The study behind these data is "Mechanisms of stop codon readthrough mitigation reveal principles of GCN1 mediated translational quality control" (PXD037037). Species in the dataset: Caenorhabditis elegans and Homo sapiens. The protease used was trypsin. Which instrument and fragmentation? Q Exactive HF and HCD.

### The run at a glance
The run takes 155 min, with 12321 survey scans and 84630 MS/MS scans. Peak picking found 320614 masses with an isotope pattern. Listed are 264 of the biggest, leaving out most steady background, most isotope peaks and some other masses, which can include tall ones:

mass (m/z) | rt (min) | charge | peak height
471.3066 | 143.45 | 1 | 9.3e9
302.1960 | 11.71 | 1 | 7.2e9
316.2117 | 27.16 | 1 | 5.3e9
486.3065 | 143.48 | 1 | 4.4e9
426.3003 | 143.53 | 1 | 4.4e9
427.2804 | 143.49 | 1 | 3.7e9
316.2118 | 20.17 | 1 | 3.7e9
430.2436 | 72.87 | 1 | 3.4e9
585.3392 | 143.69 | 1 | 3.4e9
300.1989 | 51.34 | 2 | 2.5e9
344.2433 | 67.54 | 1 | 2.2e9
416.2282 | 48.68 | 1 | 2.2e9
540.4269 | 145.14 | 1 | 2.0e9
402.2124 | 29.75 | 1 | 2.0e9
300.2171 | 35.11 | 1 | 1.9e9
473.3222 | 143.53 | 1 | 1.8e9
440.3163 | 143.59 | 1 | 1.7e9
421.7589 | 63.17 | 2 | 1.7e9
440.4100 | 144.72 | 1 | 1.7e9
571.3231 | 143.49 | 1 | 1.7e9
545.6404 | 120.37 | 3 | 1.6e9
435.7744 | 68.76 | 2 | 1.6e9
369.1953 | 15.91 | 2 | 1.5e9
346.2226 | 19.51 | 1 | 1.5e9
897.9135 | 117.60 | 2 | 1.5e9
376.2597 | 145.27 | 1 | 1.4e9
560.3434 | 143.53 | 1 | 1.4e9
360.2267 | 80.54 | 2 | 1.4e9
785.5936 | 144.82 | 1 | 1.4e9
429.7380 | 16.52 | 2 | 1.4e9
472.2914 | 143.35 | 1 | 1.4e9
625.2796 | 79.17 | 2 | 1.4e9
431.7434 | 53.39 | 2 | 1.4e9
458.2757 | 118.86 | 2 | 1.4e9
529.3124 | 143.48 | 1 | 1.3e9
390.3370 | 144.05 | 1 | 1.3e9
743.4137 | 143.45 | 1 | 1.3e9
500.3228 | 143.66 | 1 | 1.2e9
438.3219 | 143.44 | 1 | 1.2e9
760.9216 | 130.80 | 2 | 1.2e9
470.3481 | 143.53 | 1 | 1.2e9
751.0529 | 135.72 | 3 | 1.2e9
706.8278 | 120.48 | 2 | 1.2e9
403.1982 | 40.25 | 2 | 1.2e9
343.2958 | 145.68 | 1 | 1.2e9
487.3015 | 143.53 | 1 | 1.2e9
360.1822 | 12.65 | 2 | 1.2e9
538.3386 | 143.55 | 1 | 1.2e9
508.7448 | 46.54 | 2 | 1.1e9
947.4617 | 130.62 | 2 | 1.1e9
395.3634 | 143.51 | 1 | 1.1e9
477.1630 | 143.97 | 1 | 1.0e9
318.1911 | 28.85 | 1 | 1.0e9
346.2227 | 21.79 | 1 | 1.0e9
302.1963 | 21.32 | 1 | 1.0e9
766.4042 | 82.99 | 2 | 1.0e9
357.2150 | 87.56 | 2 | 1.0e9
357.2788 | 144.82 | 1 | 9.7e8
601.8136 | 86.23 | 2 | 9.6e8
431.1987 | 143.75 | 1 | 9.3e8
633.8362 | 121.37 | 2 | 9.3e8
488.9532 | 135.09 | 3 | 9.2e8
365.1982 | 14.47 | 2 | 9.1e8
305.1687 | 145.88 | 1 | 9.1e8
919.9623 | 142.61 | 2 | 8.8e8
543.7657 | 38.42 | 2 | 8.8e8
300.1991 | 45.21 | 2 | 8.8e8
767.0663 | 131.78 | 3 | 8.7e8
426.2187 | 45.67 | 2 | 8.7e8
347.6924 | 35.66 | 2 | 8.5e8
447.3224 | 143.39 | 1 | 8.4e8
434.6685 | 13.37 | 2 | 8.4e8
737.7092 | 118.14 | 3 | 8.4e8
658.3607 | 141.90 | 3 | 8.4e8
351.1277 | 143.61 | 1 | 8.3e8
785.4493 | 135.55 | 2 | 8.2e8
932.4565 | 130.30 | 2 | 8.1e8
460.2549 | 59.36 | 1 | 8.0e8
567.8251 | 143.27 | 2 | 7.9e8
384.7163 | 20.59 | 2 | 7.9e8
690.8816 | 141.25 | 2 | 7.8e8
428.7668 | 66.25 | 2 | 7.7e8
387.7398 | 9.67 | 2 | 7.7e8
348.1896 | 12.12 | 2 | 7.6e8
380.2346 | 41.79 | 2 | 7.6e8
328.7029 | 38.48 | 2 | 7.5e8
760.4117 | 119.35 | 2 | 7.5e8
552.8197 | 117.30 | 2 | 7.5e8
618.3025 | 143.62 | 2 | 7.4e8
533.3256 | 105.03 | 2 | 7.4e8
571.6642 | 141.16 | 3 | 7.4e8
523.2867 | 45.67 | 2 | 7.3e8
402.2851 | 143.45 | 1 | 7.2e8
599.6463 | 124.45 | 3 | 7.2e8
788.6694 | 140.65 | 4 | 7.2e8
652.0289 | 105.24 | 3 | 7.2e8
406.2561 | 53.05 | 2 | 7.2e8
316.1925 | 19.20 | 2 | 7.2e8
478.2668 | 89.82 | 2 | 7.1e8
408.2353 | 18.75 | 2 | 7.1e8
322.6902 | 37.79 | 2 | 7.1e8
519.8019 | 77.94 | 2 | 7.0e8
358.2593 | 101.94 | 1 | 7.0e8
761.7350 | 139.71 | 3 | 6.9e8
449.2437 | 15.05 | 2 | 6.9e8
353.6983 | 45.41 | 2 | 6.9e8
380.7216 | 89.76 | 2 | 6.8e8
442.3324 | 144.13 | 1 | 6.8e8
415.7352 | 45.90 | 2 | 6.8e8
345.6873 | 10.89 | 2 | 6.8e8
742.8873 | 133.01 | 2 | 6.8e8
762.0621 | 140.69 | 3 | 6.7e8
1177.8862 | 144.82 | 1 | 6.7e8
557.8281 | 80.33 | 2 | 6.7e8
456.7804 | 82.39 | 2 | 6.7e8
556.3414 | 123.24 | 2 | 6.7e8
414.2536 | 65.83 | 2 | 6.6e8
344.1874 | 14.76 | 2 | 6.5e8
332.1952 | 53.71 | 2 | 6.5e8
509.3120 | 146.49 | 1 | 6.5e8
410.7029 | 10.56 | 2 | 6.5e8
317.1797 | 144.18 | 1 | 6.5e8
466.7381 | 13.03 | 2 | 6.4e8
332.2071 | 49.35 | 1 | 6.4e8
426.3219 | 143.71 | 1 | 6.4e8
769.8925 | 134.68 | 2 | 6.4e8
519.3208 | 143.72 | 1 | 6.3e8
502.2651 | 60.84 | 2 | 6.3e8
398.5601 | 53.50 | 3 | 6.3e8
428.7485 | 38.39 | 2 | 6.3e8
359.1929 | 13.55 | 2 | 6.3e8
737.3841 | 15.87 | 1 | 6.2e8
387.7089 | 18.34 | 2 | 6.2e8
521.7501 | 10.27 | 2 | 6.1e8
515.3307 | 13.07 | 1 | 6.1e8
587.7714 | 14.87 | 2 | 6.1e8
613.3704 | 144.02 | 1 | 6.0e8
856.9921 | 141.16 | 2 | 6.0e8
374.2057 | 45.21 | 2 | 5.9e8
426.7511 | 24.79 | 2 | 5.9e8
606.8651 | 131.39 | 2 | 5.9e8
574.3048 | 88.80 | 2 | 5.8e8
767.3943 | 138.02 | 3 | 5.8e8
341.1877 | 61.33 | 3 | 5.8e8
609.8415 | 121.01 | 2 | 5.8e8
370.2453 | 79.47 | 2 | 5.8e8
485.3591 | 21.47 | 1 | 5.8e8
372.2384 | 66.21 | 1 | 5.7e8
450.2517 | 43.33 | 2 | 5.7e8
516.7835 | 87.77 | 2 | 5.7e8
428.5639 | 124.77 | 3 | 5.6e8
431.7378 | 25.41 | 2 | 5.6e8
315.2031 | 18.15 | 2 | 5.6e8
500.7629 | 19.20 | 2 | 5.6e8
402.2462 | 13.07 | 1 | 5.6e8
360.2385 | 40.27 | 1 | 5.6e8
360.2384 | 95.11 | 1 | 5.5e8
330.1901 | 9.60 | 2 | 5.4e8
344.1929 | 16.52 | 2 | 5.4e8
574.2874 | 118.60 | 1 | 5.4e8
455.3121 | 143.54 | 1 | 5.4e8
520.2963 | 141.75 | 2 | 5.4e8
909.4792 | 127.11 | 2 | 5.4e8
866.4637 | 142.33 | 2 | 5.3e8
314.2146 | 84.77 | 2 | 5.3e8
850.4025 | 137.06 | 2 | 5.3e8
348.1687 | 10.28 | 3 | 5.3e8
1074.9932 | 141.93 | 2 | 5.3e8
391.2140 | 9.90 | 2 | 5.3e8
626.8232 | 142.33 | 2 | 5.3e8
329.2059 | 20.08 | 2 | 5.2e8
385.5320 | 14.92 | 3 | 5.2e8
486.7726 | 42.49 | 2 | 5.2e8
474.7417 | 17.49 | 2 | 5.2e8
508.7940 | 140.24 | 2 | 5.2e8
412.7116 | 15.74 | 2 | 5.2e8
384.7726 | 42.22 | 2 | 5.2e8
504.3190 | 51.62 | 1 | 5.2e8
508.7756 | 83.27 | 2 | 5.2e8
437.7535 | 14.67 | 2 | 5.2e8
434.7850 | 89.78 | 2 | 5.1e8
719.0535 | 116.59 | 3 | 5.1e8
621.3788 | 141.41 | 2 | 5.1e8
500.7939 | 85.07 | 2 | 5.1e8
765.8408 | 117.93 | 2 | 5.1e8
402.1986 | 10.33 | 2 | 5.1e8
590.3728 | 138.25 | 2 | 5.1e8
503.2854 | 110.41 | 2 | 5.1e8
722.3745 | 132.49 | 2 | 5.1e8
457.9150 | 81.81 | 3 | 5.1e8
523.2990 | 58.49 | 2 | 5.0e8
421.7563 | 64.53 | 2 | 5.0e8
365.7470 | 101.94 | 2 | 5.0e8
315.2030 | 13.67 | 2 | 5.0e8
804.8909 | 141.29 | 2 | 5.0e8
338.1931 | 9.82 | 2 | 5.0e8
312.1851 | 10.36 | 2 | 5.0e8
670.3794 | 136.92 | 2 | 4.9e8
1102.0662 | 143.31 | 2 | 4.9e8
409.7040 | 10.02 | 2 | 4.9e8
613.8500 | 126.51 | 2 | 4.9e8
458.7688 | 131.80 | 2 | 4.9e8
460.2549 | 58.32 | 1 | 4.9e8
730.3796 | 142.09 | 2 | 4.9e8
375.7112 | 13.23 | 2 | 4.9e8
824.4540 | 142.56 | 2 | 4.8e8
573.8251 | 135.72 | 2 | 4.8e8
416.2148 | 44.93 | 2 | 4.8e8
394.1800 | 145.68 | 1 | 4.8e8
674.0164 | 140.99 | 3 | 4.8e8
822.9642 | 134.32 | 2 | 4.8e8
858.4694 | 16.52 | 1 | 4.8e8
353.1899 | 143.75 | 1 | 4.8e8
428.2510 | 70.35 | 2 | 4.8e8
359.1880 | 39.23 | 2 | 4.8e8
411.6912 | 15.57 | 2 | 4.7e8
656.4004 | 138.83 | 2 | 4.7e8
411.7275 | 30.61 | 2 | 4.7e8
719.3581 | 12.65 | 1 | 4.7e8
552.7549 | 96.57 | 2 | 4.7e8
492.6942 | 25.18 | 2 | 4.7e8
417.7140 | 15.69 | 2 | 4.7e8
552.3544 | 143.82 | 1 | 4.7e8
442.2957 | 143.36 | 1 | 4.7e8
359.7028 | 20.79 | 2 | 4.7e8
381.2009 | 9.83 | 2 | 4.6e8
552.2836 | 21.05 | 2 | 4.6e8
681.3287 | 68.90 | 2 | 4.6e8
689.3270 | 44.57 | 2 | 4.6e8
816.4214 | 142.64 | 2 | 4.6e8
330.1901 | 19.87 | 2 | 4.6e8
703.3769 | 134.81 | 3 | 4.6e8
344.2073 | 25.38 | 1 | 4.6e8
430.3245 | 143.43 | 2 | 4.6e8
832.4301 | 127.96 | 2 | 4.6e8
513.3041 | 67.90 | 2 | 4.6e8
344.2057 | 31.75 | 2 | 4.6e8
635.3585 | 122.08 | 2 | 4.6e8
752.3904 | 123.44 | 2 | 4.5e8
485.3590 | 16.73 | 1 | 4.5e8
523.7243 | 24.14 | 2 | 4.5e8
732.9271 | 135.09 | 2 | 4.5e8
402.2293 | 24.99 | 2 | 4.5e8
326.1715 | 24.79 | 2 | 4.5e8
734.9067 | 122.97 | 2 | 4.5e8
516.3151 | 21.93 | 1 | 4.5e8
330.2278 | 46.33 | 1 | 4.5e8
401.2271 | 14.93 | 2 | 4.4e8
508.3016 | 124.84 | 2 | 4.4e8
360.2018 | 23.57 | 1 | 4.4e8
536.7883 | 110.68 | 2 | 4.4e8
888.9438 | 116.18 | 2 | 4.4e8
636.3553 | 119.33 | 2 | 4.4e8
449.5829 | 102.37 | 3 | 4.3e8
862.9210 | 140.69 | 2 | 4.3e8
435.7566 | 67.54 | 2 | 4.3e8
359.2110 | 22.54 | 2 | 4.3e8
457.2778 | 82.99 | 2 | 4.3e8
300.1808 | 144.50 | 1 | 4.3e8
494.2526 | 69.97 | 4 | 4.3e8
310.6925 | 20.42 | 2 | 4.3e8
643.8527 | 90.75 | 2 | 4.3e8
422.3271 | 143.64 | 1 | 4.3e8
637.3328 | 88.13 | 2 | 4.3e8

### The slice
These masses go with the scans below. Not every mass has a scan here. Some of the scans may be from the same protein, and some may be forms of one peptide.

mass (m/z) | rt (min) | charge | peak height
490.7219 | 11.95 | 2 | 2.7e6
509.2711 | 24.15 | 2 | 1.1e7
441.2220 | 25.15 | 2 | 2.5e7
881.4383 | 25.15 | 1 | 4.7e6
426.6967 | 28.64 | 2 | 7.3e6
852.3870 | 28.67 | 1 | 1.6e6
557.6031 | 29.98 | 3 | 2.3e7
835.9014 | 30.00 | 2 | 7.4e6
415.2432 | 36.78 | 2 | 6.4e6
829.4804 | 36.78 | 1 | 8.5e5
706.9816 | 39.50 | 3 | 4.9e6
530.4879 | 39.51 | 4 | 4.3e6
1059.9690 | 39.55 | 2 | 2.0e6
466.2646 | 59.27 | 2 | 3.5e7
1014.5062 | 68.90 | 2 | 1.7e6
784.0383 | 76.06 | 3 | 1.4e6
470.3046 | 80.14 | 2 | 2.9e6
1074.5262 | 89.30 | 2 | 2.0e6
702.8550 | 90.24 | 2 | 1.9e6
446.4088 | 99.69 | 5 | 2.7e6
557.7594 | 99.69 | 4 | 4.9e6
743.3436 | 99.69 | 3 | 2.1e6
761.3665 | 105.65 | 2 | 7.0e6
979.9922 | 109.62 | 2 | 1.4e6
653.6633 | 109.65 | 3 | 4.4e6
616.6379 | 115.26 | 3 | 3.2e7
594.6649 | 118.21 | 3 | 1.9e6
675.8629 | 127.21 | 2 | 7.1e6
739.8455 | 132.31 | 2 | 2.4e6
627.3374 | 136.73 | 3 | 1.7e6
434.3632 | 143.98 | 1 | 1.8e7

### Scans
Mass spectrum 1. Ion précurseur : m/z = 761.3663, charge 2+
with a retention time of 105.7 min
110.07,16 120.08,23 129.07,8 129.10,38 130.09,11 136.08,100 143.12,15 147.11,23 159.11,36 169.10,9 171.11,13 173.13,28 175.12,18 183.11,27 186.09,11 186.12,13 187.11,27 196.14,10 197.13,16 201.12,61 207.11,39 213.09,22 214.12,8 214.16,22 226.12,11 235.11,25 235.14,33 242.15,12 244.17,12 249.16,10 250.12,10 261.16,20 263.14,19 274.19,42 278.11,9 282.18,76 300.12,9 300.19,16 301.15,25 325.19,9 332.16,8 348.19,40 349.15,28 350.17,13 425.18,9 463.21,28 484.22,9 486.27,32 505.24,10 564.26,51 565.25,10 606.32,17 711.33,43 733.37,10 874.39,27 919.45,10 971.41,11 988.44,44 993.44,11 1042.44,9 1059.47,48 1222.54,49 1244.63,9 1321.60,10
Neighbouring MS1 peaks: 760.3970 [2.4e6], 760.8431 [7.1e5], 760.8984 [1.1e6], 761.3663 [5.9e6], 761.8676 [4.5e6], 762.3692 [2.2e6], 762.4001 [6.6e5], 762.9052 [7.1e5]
Leading candidate: LSVYANYFTDSNK
Confidence: almost certain, 99%
Could also be: -
From: CUB-like domain-containing protein (CELE_ZK896.4, Q9XUA9)
What each peak is: immonium F = 120.08, y1-H2O = 129.10, y1-NH3 = 130.09, immonium Y = 136.08, y1 = 147.11, int(SV-CO) = 159.11, int(SV-H2O) = 169.10, a2 = 173.13, b2-H2O = 183.11, int(AN) = 186.09, int(SV) = 187.11, b2 = 201.12, int(YA-CO) = 207.11, int(YA) = 235.11, int(VY-CO) = 235.14, int(NY-CO) = 250.12, y2 = 261.16, int(VY) = 263.14, int(NY) = 278.11, b3-H2O = 282.18, b3 = 300.19, int(SVY-H2O) = 332.16, y3 = 348.19, int(YAN) = 349.15, int(SVY) = 350.17, int(NYF) = 425.18, y4 = 463.21, y5 = 564.26, y6 = 711.33, y7 = 874.39, y8-NH3 = 971.41, y8 = 988.44, y9-NH3 = 1042.44, y9 = 1059.47, y10 = 1222.54, y11 = 1321.60

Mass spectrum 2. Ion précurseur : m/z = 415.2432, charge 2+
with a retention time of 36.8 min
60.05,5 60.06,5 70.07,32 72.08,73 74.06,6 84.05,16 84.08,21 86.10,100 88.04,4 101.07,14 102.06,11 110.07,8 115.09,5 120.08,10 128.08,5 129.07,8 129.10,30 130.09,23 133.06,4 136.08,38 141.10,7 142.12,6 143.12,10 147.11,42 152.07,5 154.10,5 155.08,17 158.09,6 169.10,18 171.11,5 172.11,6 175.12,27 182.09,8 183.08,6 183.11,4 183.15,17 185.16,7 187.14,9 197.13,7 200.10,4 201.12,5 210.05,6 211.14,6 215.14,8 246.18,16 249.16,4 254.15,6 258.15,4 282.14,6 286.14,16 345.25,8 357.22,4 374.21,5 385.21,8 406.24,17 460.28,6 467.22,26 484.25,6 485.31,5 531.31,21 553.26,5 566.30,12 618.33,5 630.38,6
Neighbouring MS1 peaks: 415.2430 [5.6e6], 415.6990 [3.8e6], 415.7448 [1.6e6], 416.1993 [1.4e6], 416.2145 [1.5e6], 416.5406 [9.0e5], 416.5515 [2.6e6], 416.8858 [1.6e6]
Leading candidate: QAVADVVK
Confidence: almost certain, 99%
Could also be: -
From: Probable isocitrate dehydrogenase [NAD] subunit beta, mitochondrial (idhb-1, Q93353)
What each peak is: immonium V = 72.08, immonium Q-NH3 = 84.05, immonium K-NH3 = 84.08, immonium D = 88.04, a1 = 101.07, y1-H2O = 129.10, y1-NH3 = 130.09, y1 = 147.11, a2 = 172.11, b2-H2O = 182.09, b2-NH3 = 183.08, b2 = 200.10, y2 = 246.18, b3-NH3 = 282.14, int(VAD) = 286.14, y3 = 345.25, int(VADV) = 385.21, parent-H2O 2+ = 406.24, y4 = 460.28, b5-H2O = 467.22, y5 = 531.31, b6-H2O = 566.30, y6 = 630.38

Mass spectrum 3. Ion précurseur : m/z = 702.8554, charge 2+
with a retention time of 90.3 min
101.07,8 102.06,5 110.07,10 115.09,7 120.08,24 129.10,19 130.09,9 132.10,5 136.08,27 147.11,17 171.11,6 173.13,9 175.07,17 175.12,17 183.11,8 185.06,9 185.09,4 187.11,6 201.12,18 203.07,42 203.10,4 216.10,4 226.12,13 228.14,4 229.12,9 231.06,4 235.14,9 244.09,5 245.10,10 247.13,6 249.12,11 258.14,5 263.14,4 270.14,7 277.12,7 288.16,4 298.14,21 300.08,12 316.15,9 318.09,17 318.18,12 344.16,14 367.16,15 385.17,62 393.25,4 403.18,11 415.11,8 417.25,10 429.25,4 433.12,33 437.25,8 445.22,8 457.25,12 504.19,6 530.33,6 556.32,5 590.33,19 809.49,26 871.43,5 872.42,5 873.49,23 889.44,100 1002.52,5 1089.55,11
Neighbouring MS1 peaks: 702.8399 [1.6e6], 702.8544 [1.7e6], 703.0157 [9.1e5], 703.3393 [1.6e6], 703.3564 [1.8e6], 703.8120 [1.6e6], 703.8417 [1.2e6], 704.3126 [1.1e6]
Leading candidate: DSISIPSDSGASLR
Confidence: highly likely, 90%
Could also be: -
From: Embryonic mRna (mRNA) Anterior (era-1, O45146)
What each peak is: int(SI-CO) = 173.13, a2 = 175.07, y1 = 175.12, int(SI-H2O) = 183.11, b2-H2O = 185.06, int(PS) = 185.09, int(SI) = 201.12, b2 = 203.07, int(SGA) = 216.10, a3 = 288.16, b3-H2O = 298.14, b3 = 316.15, b4-H2O = 385.17, b4 = 403.18, y9 2+ = 445.22, y6 = 590.33, y9-H2O = 871.43, y9-NH3 = 872.42, y9 = 889.44, y10 = 1002.52, y11 = 1089.55

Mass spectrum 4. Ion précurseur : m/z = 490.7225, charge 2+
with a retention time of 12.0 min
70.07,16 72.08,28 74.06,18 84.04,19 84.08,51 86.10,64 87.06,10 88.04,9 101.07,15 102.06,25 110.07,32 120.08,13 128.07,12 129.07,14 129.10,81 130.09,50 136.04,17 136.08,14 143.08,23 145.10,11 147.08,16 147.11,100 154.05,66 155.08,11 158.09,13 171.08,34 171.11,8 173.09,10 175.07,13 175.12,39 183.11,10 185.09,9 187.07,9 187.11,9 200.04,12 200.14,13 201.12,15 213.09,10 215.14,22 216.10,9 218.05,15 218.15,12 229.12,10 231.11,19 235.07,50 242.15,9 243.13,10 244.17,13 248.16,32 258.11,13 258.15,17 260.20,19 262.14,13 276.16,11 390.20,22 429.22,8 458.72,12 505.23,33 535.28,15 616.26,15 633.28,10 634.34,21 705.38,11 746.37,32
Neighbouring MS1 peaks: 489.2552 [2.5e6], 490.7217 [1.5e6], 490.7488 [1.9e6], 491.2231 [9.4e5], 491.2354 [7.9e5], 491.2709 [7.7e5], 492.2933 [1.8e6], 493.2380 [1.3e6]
Leading candidate: SM[Oxidation]LQN[Deamidated]GGEK
Confidence: almost certain, 99%
Could also be: -
From: EF-hand domain-containing protein (mlc-7, Q69Z12)
What each peak is: immonium E-H2O = 84.04, immonium K-NH3 = 84.08, immonium L/I = 86.10, immonium Q = 101.07, immonium E = 102.06, y1-H2O = 129.10, y1-NH3 = 130.09, y1 = 147.11, b2-CH4SO = 171.08, b2 = 235.07, y2-H2O = 258.15, y2 = 276.16, y4 = 390.20, parent-CH4SO 2+ = 458.72, y5 = 505.23, y6-NH3 = 616.26, y6 = 633.28, y7 = 746.37

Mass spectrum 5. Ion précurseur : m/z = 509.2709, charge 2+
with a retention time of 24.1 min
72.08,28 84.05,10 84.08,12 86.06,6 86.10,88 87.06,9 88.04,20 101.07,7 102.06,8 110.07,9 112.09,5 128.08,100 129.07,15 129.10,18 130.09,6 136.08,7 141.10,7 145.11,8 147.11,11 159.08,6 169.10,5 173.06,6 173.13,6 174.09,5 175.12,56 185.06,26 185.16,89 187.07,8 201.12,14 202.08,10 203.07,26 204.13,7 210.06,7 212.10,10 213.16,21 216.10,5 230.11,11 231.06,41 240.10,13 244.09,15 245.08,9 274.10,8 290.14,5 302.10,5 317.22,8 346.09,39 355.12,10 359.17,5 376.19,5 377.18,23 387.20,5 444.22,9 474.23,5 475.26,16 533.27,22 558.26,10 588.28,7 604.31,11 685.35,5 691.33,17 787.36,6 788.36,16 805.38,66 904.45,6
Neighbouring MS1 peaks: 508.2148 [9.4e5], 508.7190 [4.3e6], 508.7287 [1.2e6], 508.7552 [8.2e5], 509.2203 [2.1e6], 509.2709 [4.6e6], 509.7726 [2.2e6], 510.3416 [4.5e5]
Leading candidate: LVNSEVNSR
Confidence: almost certain, 99%
Could also be: -
From: Uncharacterized protein ZK632.12 (ZK632.12, P34657)
What each peak is: immonium V = 72.08, immonium E-H2O = 84.05, immonium L/I = 86.10, immonium N = 87.06, immonium E = 102.06, immonium R-NH3 = 112.09, int(NS-CO) = 174.09, y1 = 175.12, a2 = 185.16, int(NS) = 202.08, b2 = 213.16, y3-NH3 = 359.17, y3 = 376.19, y8-NH3 2+ = 444.22, y4 = 475.26, y5 = 604.31, y6 = 691.33, y7-H2O = 787.36, y7-NH3 = 788.36, y7 = 805.38, y8 = 904.45

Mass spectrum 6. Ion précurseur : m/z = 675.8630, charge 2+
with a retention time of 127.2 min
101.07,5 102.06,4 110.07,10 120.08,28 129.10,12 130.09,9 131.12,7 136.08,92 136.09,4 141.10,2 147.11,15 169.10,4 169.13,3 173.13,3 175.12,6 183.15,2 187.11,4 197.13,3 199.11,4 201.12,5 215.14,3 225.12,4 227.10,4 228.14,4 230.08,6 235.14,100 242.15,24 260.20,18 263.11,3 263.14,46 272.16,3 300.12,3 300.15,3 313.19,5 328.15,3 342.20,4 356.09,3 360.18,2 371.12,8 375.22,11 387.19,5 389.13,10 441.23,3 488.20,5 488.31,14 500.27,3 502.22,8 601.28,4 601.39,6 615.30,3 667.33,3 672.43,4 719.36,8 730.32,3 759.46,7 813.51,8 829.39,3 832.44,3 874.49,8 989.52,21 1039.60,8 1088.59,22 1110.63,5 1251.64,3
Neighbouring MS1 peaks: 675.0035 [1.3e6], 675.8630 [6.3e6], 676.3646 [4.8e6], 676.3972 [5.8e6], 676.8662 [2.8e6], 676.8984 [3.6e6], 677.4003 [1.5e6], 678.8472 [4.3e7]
Leading candidate: VYVDDSAILDLK
Confidence: almost certain, 99%
Could also be: -
From: SPRY domain-containing protein 7 (CELE_F18H3.1, Q19577)
What each peak is: y1-H2O = 129.10, y1-NH3 = 130.09, immonium Y = 136.08, y1 = 147.11, a2 = 235.14, y2 = 260.20, b2 = 263.14, int(SAI) = 272.16, int(ILD) = 342.20, y3 = 375.22, int(DSAI) = 387.19, int(DDSA) = 389.13, y4 = 488.31, y5 = 601.39, y6 = 672.43, y7 = 759.46, y8 = 874.49, y9 = 989.52, y10 = 1088.59, y11 = 1251.64

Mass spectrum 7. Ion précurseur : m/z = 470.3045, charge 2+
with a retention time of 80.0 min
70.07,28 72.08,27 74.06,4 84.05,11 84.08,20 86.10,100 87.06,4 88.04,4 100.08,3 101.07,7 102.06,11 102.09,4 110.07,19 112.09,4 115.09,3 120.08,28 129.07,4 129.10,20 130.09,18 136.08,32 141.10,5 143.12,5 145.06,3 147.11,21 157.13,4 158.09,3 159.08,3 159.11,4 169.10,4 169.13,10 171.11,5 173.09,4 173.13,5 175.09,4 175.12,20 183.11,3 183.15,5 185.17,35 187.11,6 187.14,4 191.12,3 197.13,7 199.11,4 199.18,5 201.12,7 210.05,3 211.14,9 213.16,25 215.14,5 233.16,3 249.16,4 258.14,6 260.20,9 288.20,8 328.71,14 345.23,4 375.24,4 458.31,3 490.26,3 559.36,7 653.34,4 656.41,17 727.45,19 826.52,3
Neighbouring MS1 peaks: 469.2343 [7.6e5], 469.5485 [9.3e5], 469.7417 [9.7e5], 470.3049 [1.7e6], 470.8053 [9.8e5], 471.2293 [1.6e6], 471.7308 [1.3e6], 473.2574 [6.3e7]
Leading candidate: IVAPTIVAR
Confidence: almost certain, 99%
Could also be: -
From: Nuclear envelope phosphatase-regulatory subunit 1 homolog (nepr-1, Q9XXN3)
What each peak is: immonium P = 70.07, immonium V = 72.08, immonium T = 74.06, immonium L/I = 86.10, immonium R-NH3 = 112.09, int(AP-CO) = 141.10, int(VA-CO) = 143.12, y1-NH3 = 158.09, int(AP) = 169.10, int(VA) = 171.11, y1 = 175.12, a2 = 185.17, int(TI-CO) = 187.14, int(TI-H2O) = 197.13, int(PT) = 199.11, b2 = 213.16, int(TI) = 215.14, y6 2+ = 328.71, y3 = 345.23, y4 = 458.31, y5 = 559.36, y6 = 656.41, y7 = 727.45, y8 = 826.52

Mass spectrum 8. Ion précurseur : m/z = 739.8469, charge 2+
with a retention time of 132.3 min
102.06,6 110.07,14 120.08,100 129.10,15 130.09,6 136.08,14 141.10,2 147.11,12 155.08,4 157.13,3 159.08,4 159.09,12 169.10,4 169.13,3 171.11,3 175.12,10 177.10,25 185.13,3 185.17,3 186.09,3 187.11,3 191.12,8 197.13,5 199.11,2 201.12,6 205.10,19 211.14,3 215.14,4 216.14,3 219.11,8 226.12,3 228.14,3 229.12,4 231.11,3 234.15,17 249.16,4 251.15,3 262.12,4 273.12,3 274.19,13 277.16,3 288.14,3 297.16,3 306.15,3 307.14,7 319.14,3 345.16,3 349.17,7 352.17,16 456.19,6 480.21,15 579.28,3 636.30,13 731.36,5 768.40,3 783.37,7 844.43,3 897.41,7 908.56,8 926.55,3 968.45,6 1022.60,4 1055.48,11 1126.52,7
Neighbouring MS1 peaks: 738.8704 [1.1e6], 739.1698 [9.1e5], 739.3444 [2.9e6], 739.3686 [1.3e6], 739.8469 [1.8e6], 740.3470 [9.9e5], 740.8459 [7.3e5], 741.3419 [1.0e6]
Leading candidate: GFFASANFGVMDSK picked at isotope +1
Confidence: almost certain, 99%
Could also be: -
From: CUB-like domain-containing protein (CELE_ZK896.4, Q9XUA9)
What each peak is: immonium F = 120.08, y1-H2O = 129.10, y1-NH3 = 130.09, y1 = 147.11, int(AS) = 159.08, a2 = 177.10, int(AN) = 186.09, int(FA-CO) = 191.12, b2 = 205.10, y2-H2O = 216.14, int(FA) = 219.11, y2 = 234.15, int(NF) = 262.12, int(SAN) = 273.12, int(GVM) = 288.14, int(FAS) = 306.15, int(NFG) = 319.14, y3 = 349.17, b3 = 352.17, y4 = 480.21, y5 = 579.28, y6 = 636.30, y7 = 783.37, y8 = 897.41, y9 = 968.45, y10 = 1055.48, y11 = 1126.52

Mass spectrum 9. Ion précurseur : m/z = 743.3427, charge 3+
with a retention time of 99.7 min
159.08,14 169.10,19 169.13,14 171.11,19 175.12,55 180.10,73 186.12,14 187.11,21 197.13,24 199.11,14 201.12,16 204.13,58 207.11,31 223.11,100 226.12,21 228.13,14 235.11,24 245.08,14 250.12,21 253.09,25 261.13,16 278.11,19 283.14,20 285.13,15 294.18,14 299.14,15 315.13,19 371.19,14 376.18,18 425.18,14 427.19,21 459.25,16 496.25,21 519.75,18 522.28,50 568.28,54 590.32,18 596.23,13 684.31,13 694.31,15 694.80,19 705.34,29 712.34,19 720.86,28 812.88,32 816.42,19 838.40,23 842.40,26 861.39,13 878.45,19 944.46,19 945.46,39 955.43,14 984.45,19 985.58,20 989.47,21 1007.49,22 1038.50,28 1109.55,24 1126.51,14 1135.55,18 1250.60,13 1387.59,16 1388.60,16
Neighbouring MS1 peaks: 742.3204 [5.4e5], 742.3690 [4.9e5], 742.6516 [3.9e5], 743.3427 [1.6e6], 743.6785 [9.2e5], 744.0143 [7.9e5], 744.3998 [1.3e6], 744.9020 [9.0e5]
Leading candidate: LM[Oxidation]DEVHDVFHFHDTLGDGK
Confidence: almost certain, 99%
Could also be: -
From: EF-hand domain-containing protein (mlc-7, Q69Z12)
What each peak is: y2-H2O = 186.12, y2-NH3 = 187.11, b2-CH4SO = 197.13, y2 = 204.13, b2 = 261.13, y4 = 376.18, y6 = 590.32, y7 = 705.34, y14 2+ = 812.88, y8 = 842.40, y17 2+ = 984.45, y9 = 989.47, y10 = 1126.51

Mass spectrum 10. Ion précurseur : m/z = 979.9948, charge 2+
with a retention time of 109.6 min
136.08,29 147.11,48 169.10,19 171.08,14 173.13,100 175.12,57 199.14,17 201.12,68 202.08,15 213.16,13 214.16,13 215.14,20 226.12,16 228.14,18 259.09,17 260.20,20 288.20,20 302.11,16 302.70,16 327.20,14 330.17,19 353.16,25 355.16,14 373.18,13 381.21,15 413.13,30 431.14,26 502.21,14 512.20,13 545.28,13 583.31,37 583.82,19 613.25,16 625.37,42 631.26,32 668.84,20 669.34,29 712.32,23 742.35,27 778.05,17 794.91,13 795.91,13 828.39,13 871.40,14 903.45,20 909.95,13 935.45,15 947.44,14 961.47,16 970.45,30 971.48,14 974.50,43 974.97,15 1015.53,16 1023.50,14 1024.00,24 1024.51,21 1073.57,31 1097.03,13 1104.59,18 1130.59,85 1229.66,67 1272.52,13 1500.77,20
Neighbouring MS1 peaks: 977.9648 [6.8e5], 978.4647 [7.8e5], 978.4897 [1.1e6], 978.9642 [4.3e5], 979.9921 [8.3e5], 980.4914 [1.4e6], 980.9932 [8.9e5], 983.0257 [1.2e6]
Leading candidate: TVEEGDVVGVAYDHVELK
Confidence: almost certain, 99%
Could also be: -
From: SPRY domain-containing protein 7 (CELE_F18H3.1, Q19577)
What each peak is: immonium Y = 136.08, y1 = 147.11, a2 = 173.13, int(VV) = 199.14, b2 = 201.12, int(GVA) = 228.14, int(EE) = 259.09, y2 = 260.20, int(VGVA) = 327.20, b3 = 330.17, int(EEGD) = 431.14, b6-H2O = 613.25, y5 = 625.37, b6 = 631.26, b7-H2O = 712.32, y7 = 903.45, parent-NH3 2+ = 971.48, y8 = 974.50, y9 = 1073.57, y10 = 1130.59, y11 = 1229.66, y14 = 1500.77

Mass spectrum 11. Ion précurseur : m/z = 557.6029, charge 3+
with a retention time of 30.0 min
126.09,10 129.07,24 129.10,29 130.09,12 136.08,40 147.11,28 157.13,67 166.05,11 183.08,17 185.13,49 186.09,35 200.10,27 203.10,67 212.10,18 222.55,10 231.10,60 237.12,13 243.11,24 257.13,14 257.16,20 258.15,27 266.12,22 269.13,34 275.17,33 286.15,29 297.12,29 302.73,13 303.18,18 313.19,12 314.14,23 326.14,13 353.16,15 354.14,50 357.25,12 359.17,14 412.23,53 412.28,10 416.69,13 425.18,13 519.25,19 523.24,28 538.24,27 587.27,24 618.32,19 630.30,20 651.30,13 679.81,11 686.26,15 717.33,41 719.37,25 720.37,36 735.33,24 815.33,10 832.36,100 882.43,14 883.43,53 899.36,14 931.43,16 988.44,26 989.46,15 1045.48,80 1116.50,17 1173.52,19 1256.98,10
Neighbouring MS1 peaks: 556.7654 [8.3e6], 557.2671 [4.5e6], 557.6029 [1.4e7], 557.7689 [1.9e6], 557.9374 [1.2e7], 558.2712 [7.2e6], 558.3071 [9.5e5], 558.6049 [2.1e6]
Leading candidate: IAQGGAGAGGVDSSMHQK
Confidence: almost certain, 99%
Could also be: -
From: ERGIC-53-like protein (ile-1, G5EDE8)
What each peak is: int(GA) = 129.07, y1-H2O = 129.10, y1-NH3 = 130.09, y1 = 147.11, a2 = 157.13, b2 = 185.13, int(QG) = 186.09, int(AQ) = 200.10, int(QGG) = 243.11, y2-H2O = 257.16, y2-NH3 = 258.15, int(HQ) = 266.12, y2 = 275.17, b3 = 313.19, int(AQGG) = 314.14, y6 2+ = 359.17, y3 = 412.23, y7 2+ = 416.69, y10 2+ = 523.24, y12 2+ = 587.27, y5 = 630.30, y14 2+ = 651.30, y15 2+ = 679.81, y6 = 717.33, y16-NH3 2+ = 735.33, y7-NH3 = 815.33, y7 = 832.36, y8 = 931.43, y9 = 988.44, y10 = 1045.48, y11 = 1116.50, y12 = 1173.52
Probably co-isolated: TEYTVSEQR (2+, m/z 556.77): b2 = 231.10, y2 = 303.18, y4 = 519.25, y5 = 618.32, y6 = 719.37, y7 = 882.43

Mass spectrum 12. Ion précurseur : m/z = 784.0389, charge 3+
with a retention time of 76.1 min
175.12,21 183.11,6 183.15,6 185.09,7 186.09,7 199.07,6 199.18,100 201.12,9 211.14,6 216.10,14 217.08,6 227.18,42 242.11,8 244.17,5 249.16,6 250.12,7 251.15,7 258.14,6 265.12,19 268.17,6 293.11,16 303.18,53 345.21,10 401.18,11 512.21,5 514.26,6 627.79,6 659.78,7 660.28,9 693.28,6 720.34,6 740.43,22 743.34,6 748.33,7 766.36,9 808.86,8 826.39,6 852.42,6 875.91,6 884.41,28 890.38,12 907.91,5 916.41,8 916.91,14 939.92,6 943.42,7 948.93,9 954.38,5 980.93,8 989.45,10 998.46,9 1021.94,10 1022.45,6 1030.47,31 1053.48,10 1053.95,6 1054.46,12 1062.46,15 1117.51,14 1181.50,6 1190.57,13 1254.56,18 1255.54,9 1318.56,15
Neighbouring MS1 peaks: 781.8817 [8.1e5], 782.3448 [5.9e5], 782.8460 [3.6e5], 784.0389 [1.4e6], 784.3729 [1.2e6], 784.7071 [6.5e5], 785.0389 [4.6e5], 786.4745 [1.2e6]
Leading candidate: LIYESQNAIHQVM[Oxidation]QNM[Oxidation]DQR
Confidence: almost certain, 99%
Could also be: -
From: ERGIC-53-like protein (ile-1, G5EDE8)
What each peak is: y1 = 175.12, int(NA) = 186.09, int(ES-H2O) = 199.07, a2 = 199.18, int(SQ) = 216.10, int(ES) = 217.08, b2 = 227.18, int(IH) = 251.15, int(YE-CO) = 265.12, int(YE) = 293.11, y2 = 303.18, y3-NH3 = 401.18, y10-CH4SO 2+ = 627.79, y10 2+ = 659.78, y10 2+ 13C = 660.28, y12-NH3 2+ = 743.34, y13 2+ = 808.86, b15-H2O 2+ = 884.41, y7-CH4SO = 890.38, y15-NH3 2+ = 907.91, y15 2+ = 916.41, y15 2+ 13C = 916.91, y16-CH4SO 2+ = 948.93, y7 = 954.38, y16 2+ = 980.93, y8-CH4SO = 989.45, y17-CH4SO 2+ = 1030.47, y17-H2O 2+ = 1053.48, y17-NH3 2+ = 1053.95, y17-NH3 2+ 13C = 1054.46, y17 2+ = 1062.46, y9-CH4SO = 1117.51, y9 = 1181.50, y10-CH4SO = 1254.56, y10 = 1318.56

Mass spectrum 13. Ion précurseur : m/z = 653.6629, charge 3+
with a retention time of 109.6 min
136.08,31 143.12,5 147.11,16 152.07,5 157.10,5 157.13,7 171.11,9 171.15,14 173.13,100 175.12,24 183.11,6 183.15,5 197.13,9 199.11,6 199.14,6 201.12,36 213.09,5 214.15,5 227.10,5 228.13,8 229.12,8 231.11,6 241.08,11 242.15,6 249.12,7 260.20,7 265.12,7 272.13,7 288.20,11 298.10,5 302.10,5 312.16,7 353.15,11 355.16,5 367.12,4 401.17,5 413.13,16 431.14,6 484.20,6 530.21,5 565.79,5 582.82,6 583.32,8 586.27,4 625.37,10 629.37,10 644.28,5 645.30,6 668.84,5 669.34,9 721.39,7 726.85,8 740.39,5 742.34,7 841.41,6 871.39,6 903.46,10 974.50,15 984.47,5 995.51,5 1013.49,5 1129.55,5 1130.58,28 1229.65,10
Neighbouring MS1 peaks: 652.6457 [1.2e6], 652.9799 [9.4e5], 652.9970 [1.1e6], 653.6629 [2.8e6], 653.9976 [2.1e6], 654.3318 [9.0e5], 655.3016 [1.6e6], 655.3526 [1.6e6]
The same neutral mass as scan 10, at another charge and at about the same time. Shared peaks include scan 10's b2, y1, y2, y5, y7, y8, y10 and y11.
Leading candidate: TVEEGDVVGVAYDHVELK
Confidence: almost certain, 99%
Could also be: -
From: SPRY domain-containing protein 7 (CELE_F18H3.1, Q19577)
What each peak is: immonium Y = 136.08, int(VA-CO) = 143.12, y1 = 147.11, int(VG) = 157.10, int(VA) = 171.11, int(VV-CO) = 171.15, a2 = 173.13, b2-H2O = 183.11, int(VV) = 199.14, b2 = 201.12, int(GVA) = 228.13, int(VE) = 229.12, y2 = 260.20, int(GDV) = 272.13, int(EGD) = 302.10, b3-H2O = 312.16, int(EGDV) = 401.17, int(EEGD) = 431.14, y10 2+ = 565.79, y5 = 625.37, y6 = 740.39, y7 = 903.46, y8 = 974.50, y10 = 1130.58, y11 = 1229.65

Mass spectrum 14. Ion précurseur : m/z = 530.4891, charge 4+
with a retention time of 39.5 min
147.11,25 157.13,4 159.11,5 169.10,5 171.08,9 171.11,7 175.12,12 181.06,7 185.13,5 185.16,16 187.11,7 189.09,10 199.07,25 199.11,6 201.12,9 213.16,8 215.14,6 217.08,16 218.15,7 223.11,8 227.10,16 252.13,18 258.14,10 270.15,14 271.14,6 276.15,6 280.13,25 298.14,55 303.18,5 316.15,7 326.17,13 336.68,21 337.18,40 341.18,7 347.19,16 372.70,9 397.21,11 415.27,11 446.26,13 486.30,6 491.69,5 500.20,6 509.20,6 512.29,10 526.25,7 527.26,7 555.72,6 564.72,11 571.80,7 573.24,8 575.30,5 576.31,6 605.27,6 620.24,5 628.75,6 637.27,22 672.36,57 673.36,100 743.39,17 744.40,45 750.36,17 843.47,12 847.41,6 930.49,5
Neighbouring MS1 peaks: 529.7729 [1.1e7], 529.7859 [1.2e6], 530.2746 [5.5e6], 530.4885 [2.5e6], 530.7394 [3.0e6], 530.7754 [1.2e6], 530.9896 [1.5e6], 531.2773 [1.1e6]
Leading candidate: SYDHHTDGSQQILSSC[Carbamidomethyl]QR
Confidence: highly likely, 90%
Could also be: -
From: ERGIC-53-like protein (ile-1, G5EDE8)
What each peak is: y1 = 175.12, a2 = 223.11, y2 = 303.18, b9-H2O 2+ = 491.69, b10-H2O 2+ = 555.72, b10 2+ = 564.72, y5-NH3 = 620.24, b11 2+ = 628.75, y5 = 637.27, y6 = 750.36

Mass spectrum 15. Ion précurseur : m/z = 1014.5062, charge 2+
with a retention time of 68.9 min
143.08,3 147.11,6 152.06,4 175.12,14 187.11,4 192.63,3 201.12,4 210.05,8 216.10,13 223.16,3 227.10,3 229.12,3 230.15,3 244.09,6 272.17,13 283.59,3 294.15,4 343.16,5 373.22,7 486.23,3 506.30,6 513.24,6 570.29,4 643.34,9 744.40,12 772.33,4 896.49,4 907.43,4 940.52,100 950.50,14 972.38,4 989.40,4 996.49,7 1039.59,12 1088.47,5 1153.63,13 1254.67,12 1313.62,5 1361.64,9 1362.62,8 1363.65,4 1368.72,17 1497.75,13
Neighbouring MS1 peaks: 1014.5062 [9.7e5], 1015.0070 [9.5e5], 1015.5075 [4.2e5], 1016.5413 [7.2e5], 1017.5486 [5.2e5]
Leading candidate: VSNTEENTNVPVTGNVTPR
Confidence: almost certain, 99%
Could also be: -
From: Embryonic mRna (mRNA) Anterior (era-1, O45146)
What each peak is: y1 = 175.12, b2 = 187.11, int(VT) = 201.12, int(NT) = 216.10, int(EN) = 244.09, y2 = 272.17, y3 = 373.22, b5-H2O = 513.24, y6 = 643.34, y7 = 744.40, y9 = 940.52, b9-NH3 = 972.38, b9 = 989.40, y10 = 1039.59, b10 = 1088.47, y11 = 1153.63, y12 = 1254.67, y13 = 1368.72, y14 = 1497.75

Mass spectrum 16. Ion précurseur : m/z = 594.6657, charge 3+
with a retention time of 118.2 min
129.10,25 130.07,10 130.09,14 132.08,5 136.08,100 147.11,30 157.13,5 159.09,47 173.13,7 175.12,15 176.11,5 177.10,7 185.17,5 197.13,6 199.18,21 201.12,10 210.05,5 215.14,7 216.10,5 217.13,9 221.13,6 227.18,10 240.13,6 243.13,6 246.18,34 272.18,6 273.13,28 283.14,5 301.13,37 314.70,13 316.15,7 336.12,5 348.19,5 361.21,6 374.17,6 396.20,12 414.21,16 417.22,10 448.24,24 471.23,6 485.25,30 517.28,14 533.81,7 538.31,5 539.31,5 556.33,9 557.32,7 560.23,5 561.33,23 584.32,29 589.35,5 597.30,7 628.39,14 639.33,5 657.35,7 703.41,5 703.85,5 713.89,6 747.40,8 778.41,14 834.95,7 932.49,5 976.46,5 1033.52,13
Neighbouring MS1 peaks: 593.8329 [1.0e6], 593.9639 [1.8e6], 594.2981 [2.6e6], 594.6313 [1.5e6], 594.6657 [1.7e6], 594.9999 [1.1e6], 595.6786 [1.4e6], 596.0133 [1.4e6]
Leading candidate: not identified

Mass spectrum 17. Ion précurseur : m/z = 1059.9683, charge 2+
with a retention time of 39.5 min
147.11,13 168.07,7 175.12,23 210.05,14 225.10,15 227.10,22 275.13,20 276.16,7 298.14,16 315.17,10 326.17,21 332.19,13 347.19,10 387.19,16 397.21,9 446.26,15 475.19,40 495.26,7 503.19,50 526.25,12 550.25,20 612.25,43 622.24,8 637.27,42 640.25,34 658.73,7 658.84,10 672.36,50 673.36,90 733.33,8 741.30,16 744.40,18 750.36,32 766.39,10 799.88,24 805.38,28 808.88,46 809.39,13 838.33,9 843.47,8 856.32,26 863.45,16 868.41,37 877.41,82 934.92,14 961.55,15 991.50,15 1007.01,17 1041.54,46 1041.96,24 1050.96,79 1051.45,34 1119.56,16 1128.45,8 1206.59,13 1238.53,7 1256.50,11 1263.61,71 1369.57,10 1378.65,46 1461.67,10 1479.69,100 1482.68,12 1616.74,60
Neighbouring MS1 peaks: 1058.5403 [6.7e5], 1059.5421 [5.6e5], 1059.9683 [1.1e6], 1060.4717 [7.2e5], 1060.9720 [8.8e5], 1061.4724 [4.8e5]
The same neutral mass as scan 14, in a different charge state and at about the same time. Recurring here: that scan's y1, y5 and y6.
Leading candidate: SYDHHTDGSQQILSSC[Carbamidomethyl]QR
Confidence: almost certain, 99%
Could also be: -
From: ERGIC-53-like protein (ile-1, G5EDE8)
What each peak is: y1 = 175.12, int(HH) = 275.13, a4 = 475.19, b4 = 503.19, y4 = 550.25, a5 = 612.25, b5-H2O = 622.24, y5 = 637.27, b5 = 640.25, y6-NH3 = 733.33, b6 = 741.30, y6 = 750.36, y14-H2O 2+ = 799.88, y14 2+ = 808.88, b7-H2O = 838.33, b7 = 856.32, y7 = 863.45, y15-H2O 2+ = 868.41, y15 2+ = 877.41, y16 2+ = 934.92, y8 = 991.50, parent-H2O 2+ = 1050.96, parent-NH3 2+ = 1051.45, y9 = 1119.56, b10 = 1128.45, y10 = 1206.59, b11 = 1256.50, y11 = 1263.61, b12 = 1369.57, y12 = 1378.65, y13-H2O = 1461.67, y13 = 1479.69, b13 = 1482.68, y14 = 1616.74

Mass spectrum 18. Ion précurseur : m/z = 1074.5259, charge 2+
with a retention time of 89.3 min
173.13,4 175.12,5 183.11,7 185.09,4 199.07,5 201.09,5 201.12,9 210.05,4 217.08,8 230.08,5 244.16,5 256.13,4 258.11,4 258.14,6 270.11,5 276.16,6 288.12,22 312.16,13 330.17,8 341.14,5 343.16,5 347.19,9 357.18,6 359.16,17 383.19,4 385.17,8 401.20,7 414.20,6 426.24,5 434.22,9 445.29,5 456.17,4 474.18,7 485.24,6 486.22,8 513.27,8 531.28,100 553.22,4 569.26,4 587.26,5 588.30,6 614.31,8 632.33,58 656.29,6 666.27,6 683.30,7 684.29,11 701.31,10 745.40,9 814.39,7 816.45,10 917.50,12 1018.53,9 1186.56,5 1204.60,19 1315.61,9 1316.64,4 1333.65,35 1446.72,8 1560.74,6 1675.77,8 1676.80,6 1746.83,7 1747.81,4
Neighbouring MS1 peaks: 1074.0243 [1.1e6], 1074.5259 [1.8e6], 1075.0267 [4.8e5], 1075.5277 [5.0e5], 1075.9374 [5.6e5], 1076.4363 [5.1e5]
Leading candidate: no peptide assigned

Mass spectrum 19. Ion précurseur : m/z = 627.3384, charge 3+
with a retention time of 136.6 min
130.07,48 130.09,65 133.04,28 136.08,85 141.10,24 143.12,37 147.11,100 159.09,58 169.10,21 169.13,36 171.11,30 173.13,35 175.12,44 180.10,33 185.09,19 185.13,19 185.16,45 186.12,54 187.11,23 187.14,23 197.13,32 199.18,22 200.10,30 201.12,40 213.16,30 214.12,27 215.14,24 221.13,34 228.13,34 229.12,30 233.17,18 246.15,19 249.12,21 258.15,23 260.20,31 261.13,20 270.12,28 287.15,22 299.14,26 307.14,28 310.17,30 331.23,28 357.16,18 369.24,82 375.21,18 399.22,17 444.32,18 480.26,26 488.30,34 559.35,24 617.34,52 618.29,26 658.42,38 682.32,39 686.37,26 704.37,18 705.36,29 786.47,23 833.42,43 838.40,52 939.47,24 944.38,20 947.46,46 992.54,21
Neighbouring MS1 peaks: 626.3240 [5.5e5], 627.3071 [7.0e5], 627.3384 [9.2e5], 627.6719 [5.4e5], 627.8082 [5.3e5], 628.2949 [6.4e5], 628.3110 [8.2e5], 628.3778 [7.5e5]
Leading candidate: RAFLESENFQVDIALK
Confidence: almost certain, 99%
Could also be: -
From: ERGIC-53-like protein (ile-1, G5EDE8)
What each peak is: y1-NH3 = 130.09, y1 = 147.11, y2 = 260.20, y3 = 331.23, b3 = 375.21, int(VDIA) = 399.22, y4 = 444.32, b4 = 488.30, b5 = 617.34, y6 = 658.42, b6-H2O = 686.37, b6 = 704.37, y7 = 786.47, b8 = 947.46

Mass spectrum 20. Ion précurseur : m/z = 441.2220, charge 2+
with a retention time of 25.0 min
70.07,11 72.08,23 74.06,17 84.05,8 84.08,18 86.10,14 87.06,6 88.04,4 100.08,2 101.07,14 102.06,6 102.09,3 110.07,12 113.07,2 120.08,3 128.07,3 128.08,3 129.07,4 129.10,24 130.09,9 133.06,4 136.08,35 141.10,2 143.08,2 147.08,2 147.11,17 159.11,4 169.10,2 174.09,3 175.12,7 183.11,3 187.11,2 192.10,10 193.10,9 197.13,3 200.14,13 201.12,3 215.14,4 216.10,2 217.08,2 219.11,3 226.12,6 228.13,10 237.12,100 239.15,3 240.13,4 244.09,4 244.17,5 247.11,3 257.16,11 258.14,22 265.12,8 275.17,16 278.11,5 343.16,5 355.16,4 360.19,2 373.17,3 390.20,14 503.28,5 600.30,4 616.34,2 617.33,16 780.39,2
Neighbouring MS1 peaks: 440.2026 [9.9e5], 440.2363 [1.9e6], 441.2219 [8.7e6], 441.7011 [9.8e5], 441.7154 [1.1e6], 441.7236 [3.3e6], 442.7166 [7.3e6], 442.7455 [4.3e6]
Leading candidate: TYNIDQK
Confidence: almost certain, 99%
Could also be: -
From: ERGIC-53-like protein (ile-1, G5EDE8)
What each peak is: a1 = 74.06, immonium Q-NH3 = 84.05, immonium K-NH3 = 84.08, immonium L/I = 86.10, immonium N = 87.06, immonium D = 88.04, immonium Q = 101.07, y1-H2O = 129.10, y1-NH3 = 130.09, immonium Y = 136.08, y1 = 147.11, int(NI-CO) = 200.14, int(DQ-CO) = 216.10, int(NI) = 228.13, a2 = 237.12, int(DQ) = 244.09, b2-H2O = 247.11, y2-H2O = 257.16, y2-NH3 = 258.14, b2 = 265.12, y2 = 275.17, int(YN) = 278.11, int(NID) = 343.16, y3-NH3 = 373.17, y3 = 390.20, y4 = 503.28, y5-NH3 = 600.30, y5 = 617.33, y6 = 780.39

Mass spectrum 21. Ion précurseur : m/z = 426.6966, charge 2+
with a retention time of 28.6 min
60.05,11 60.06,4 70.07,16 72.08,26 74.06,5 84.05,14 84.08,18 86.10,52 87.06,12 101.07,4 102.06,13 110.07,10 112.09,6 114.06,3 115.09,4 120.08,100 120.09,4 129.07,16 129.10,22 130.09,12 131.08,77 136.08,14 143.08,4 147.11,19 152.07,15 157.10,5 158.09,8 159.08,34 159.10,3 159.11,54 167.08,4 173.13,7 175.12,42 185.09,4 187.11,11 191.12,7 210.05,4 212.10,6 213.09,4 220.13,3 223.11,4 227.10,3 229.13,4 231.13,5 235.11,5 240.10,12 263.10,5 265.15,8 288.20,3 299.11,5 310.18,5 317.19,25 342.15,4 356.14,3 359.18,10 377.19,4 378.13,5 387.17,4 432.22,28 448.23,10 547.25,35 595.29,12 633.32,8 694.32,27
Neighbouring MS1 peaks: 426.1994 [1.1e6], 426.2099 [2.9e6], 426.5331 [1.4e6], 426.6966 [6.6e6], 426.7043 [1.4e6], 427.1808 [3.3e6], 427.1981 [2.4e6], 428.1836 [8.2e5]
Leading candidate: SAFDDAAR
Confidence: almost certain, 99%
Could also be: -
From: 3-dehydrosphinganine reductase (CELE_Y37E11AM.3, U4PBL3)
What each peak is: a1 = 60.05, immonium R-NH3 = 112.09, int(AA-CO) = 115.09, immonium F = 120.08, a2 = 131.08, int(AA) = 143.08, y1-NH3 = 158.09, b2 = 159.08, y1 = 175.12, y2-NH3 = 229.13, int(FD-CO) = 235.11, int(FD) = 263.10, y3 = 317.19, int(FDD) = 378.13, y4 = 432.22, y5 = 547.25, y6 = 694.32

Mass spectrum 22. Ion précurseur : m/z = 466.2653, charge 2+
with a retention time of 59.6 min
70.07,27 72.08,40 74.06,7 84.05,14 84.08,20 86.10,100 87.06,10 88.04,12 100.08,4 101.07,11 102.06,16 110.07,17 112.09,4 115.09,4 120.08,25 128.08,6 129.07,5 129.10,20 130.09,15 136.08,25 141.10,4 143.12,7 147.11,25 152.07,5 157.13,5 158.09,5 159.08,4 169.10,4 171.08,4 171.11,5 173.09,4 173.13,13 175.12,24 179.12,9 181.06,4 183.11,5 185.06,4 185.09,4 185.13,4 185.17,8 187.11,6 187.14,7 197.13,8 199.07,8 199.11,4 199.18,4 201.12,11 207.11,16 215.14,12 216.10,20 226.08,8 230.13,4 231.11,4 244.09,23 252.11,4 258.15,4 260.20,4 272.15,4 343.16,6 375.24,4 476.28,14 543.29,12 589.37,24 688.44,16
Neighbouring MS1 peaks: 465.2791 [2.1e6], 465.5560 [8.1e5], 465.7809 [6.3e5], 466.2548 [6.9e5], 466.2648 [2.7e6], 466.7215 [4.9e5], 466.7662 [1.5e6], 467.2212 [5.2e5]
Leading candidate: NEVITSLR
Confidence: almost certain, 99%
Could also be: -
From: ERGIC-53-like protein (ile-1, G5EDE8)
What each peak is: immonium V = 72.08, immonium T = 74.06, immonium E-H2O = 84.05, immonium L/I = 86.10, a1 = 87.06, immonium E = 102.06, immonium R-NH3 = 112.09, y1-NH3 = 158.09, y1 = 175.12, a2 = 216.10, b2-H2O = 226.08, y4-NH3 2+ = 230.13, b2 = 244.09, b3 = 343.16, y3 = 375.24, y4 = 476.28, y5 = 589.37, y6 = 688.44

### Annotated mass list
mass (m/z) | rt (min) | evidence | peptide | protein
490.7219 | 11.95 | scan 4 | SM[Oxidation]LQN[Deamidated]GGEK | mlc-7
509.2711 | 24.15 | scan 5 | LVNSEVNSR | ZK632.12
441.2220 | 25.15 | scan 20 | TYNIDQK | ile-1
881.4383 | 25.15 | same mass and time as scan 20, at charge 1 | TYNIDQK | ile-1
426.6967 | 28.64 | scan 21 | SAFDDAAR | 3-dehydrosphinganine reductase (U4PBL3)
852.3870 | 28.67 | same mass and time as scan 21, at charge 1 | SAFDDAAR | 3-dehydrosphinganine reductase (U4PBL3)
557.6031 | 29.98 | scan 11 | IAQGGAGAGGVDSSMHQK | ile-1
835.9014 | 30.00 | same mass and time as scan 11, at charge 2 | IAQGGAGAGGVDSSMHQK | ile-1
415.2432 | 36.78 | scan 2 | QAVADVVK | idhb-1
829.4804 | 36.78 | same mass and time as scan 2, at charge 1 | QAVADVVK | idhb-1
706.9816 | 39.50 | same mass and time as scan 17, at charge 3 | SYDHHTDGSQQILSSC[Carbamidomethyl]QR | ile-1
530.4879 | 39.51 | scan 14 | SYDHHTDGSQQILSSC[Carbamidomethyl]QR | ile-1
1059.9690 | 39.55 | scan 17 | SYDHHTDGSQQILSSC[Carbamidomethyl]QR | ile-1
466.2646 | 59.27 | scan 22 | NEVITSLR | ile-1
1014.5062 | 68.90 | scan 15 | VSNTEENTNVPVTGNVTPR | era-1
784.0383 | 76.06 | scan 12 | LIYESQNAIHQVM[Oxidation]QNM[Oxidation]DQR | ile-1
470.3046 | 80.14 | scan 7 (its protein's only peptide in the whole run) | IVAPTIVAR | nepr-1 (rests on one peptide)
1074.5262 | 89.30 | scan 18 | not assigned | -
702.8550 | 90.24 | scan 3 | DSISIPSDSGASLR | era-1
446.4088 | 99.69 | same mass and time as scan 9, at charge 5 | LM[Oxidation]DEVHDVFHFHDTLGDGK | mlc-7
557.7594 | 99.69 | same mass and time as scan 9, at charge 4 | LM[Oxidation]DEVHDVFHFHDTLGDGK | mlc-7
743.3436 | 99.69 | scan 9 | LM[Oxidation]DEVHDVFHFHDTLGDGK | mlc-7
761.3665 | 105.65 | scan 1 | LSVYANYFTDSNK | CUB-like domain-containing protein (Q9XUA9)
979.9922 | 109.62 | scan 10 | TVEEGDVVGVAYDHVELK | SPRY domain-containing protein 7 (Q19577)
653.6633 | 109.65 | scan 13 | TVEEGDVVGVAYDHVELK | SPRY domain-containing protein 7 (Q19577)
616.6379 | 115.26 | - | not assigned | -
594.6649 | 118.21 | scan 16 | not assigned | -
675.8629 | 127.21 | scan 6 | VYVDDSAILDLK | SPRY domain-containing protein 7 (Q19577)
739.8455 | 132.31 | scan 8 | GFFASANFGVMDSK picked at isotope +1 | CUB-like domain-containing protein (Q9XUA9)
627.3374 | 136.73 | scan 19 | RAFLESENFQVDIALK | ile-1
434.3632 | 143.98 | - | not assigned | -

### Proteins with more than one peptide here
- Scans 1 and 8: 2 peptides of CUB-like domain-containing protein (CELE_ZK896.4, Q9XUA9). These scans cover residues 301-313 and 366-379 of its 485 residues.
- Scans 3 and 15: 2 peptides of Embryonic mRna (mRNA) Anterior (era-1, O45146). These scans cover residues 108-126 and 226-239 of its 388 residues.
- Scans 4 and 9: 2 peptides of EF-hand domain-containing protein (mlc-7, Q69Z12). These scans cover residues 6-24 and 106-114 of its 153 residues.
- Scans 6, 10 and 13: 2 peptides of SPRY domain-containing protein 7 (CELE_F18H3.1, Q19577). These scans cover residues 130-147 and 170-181 of its 203 residues.
- Scans 11, 12, 14, 17, 19, 20 and 22: 6 peptides of ERGIC-53-like protein (ile-1, G5EDE8). These scans cover residues 79-94, 158-175, 319-337, 376-383 and 403-427 of its 492 residues.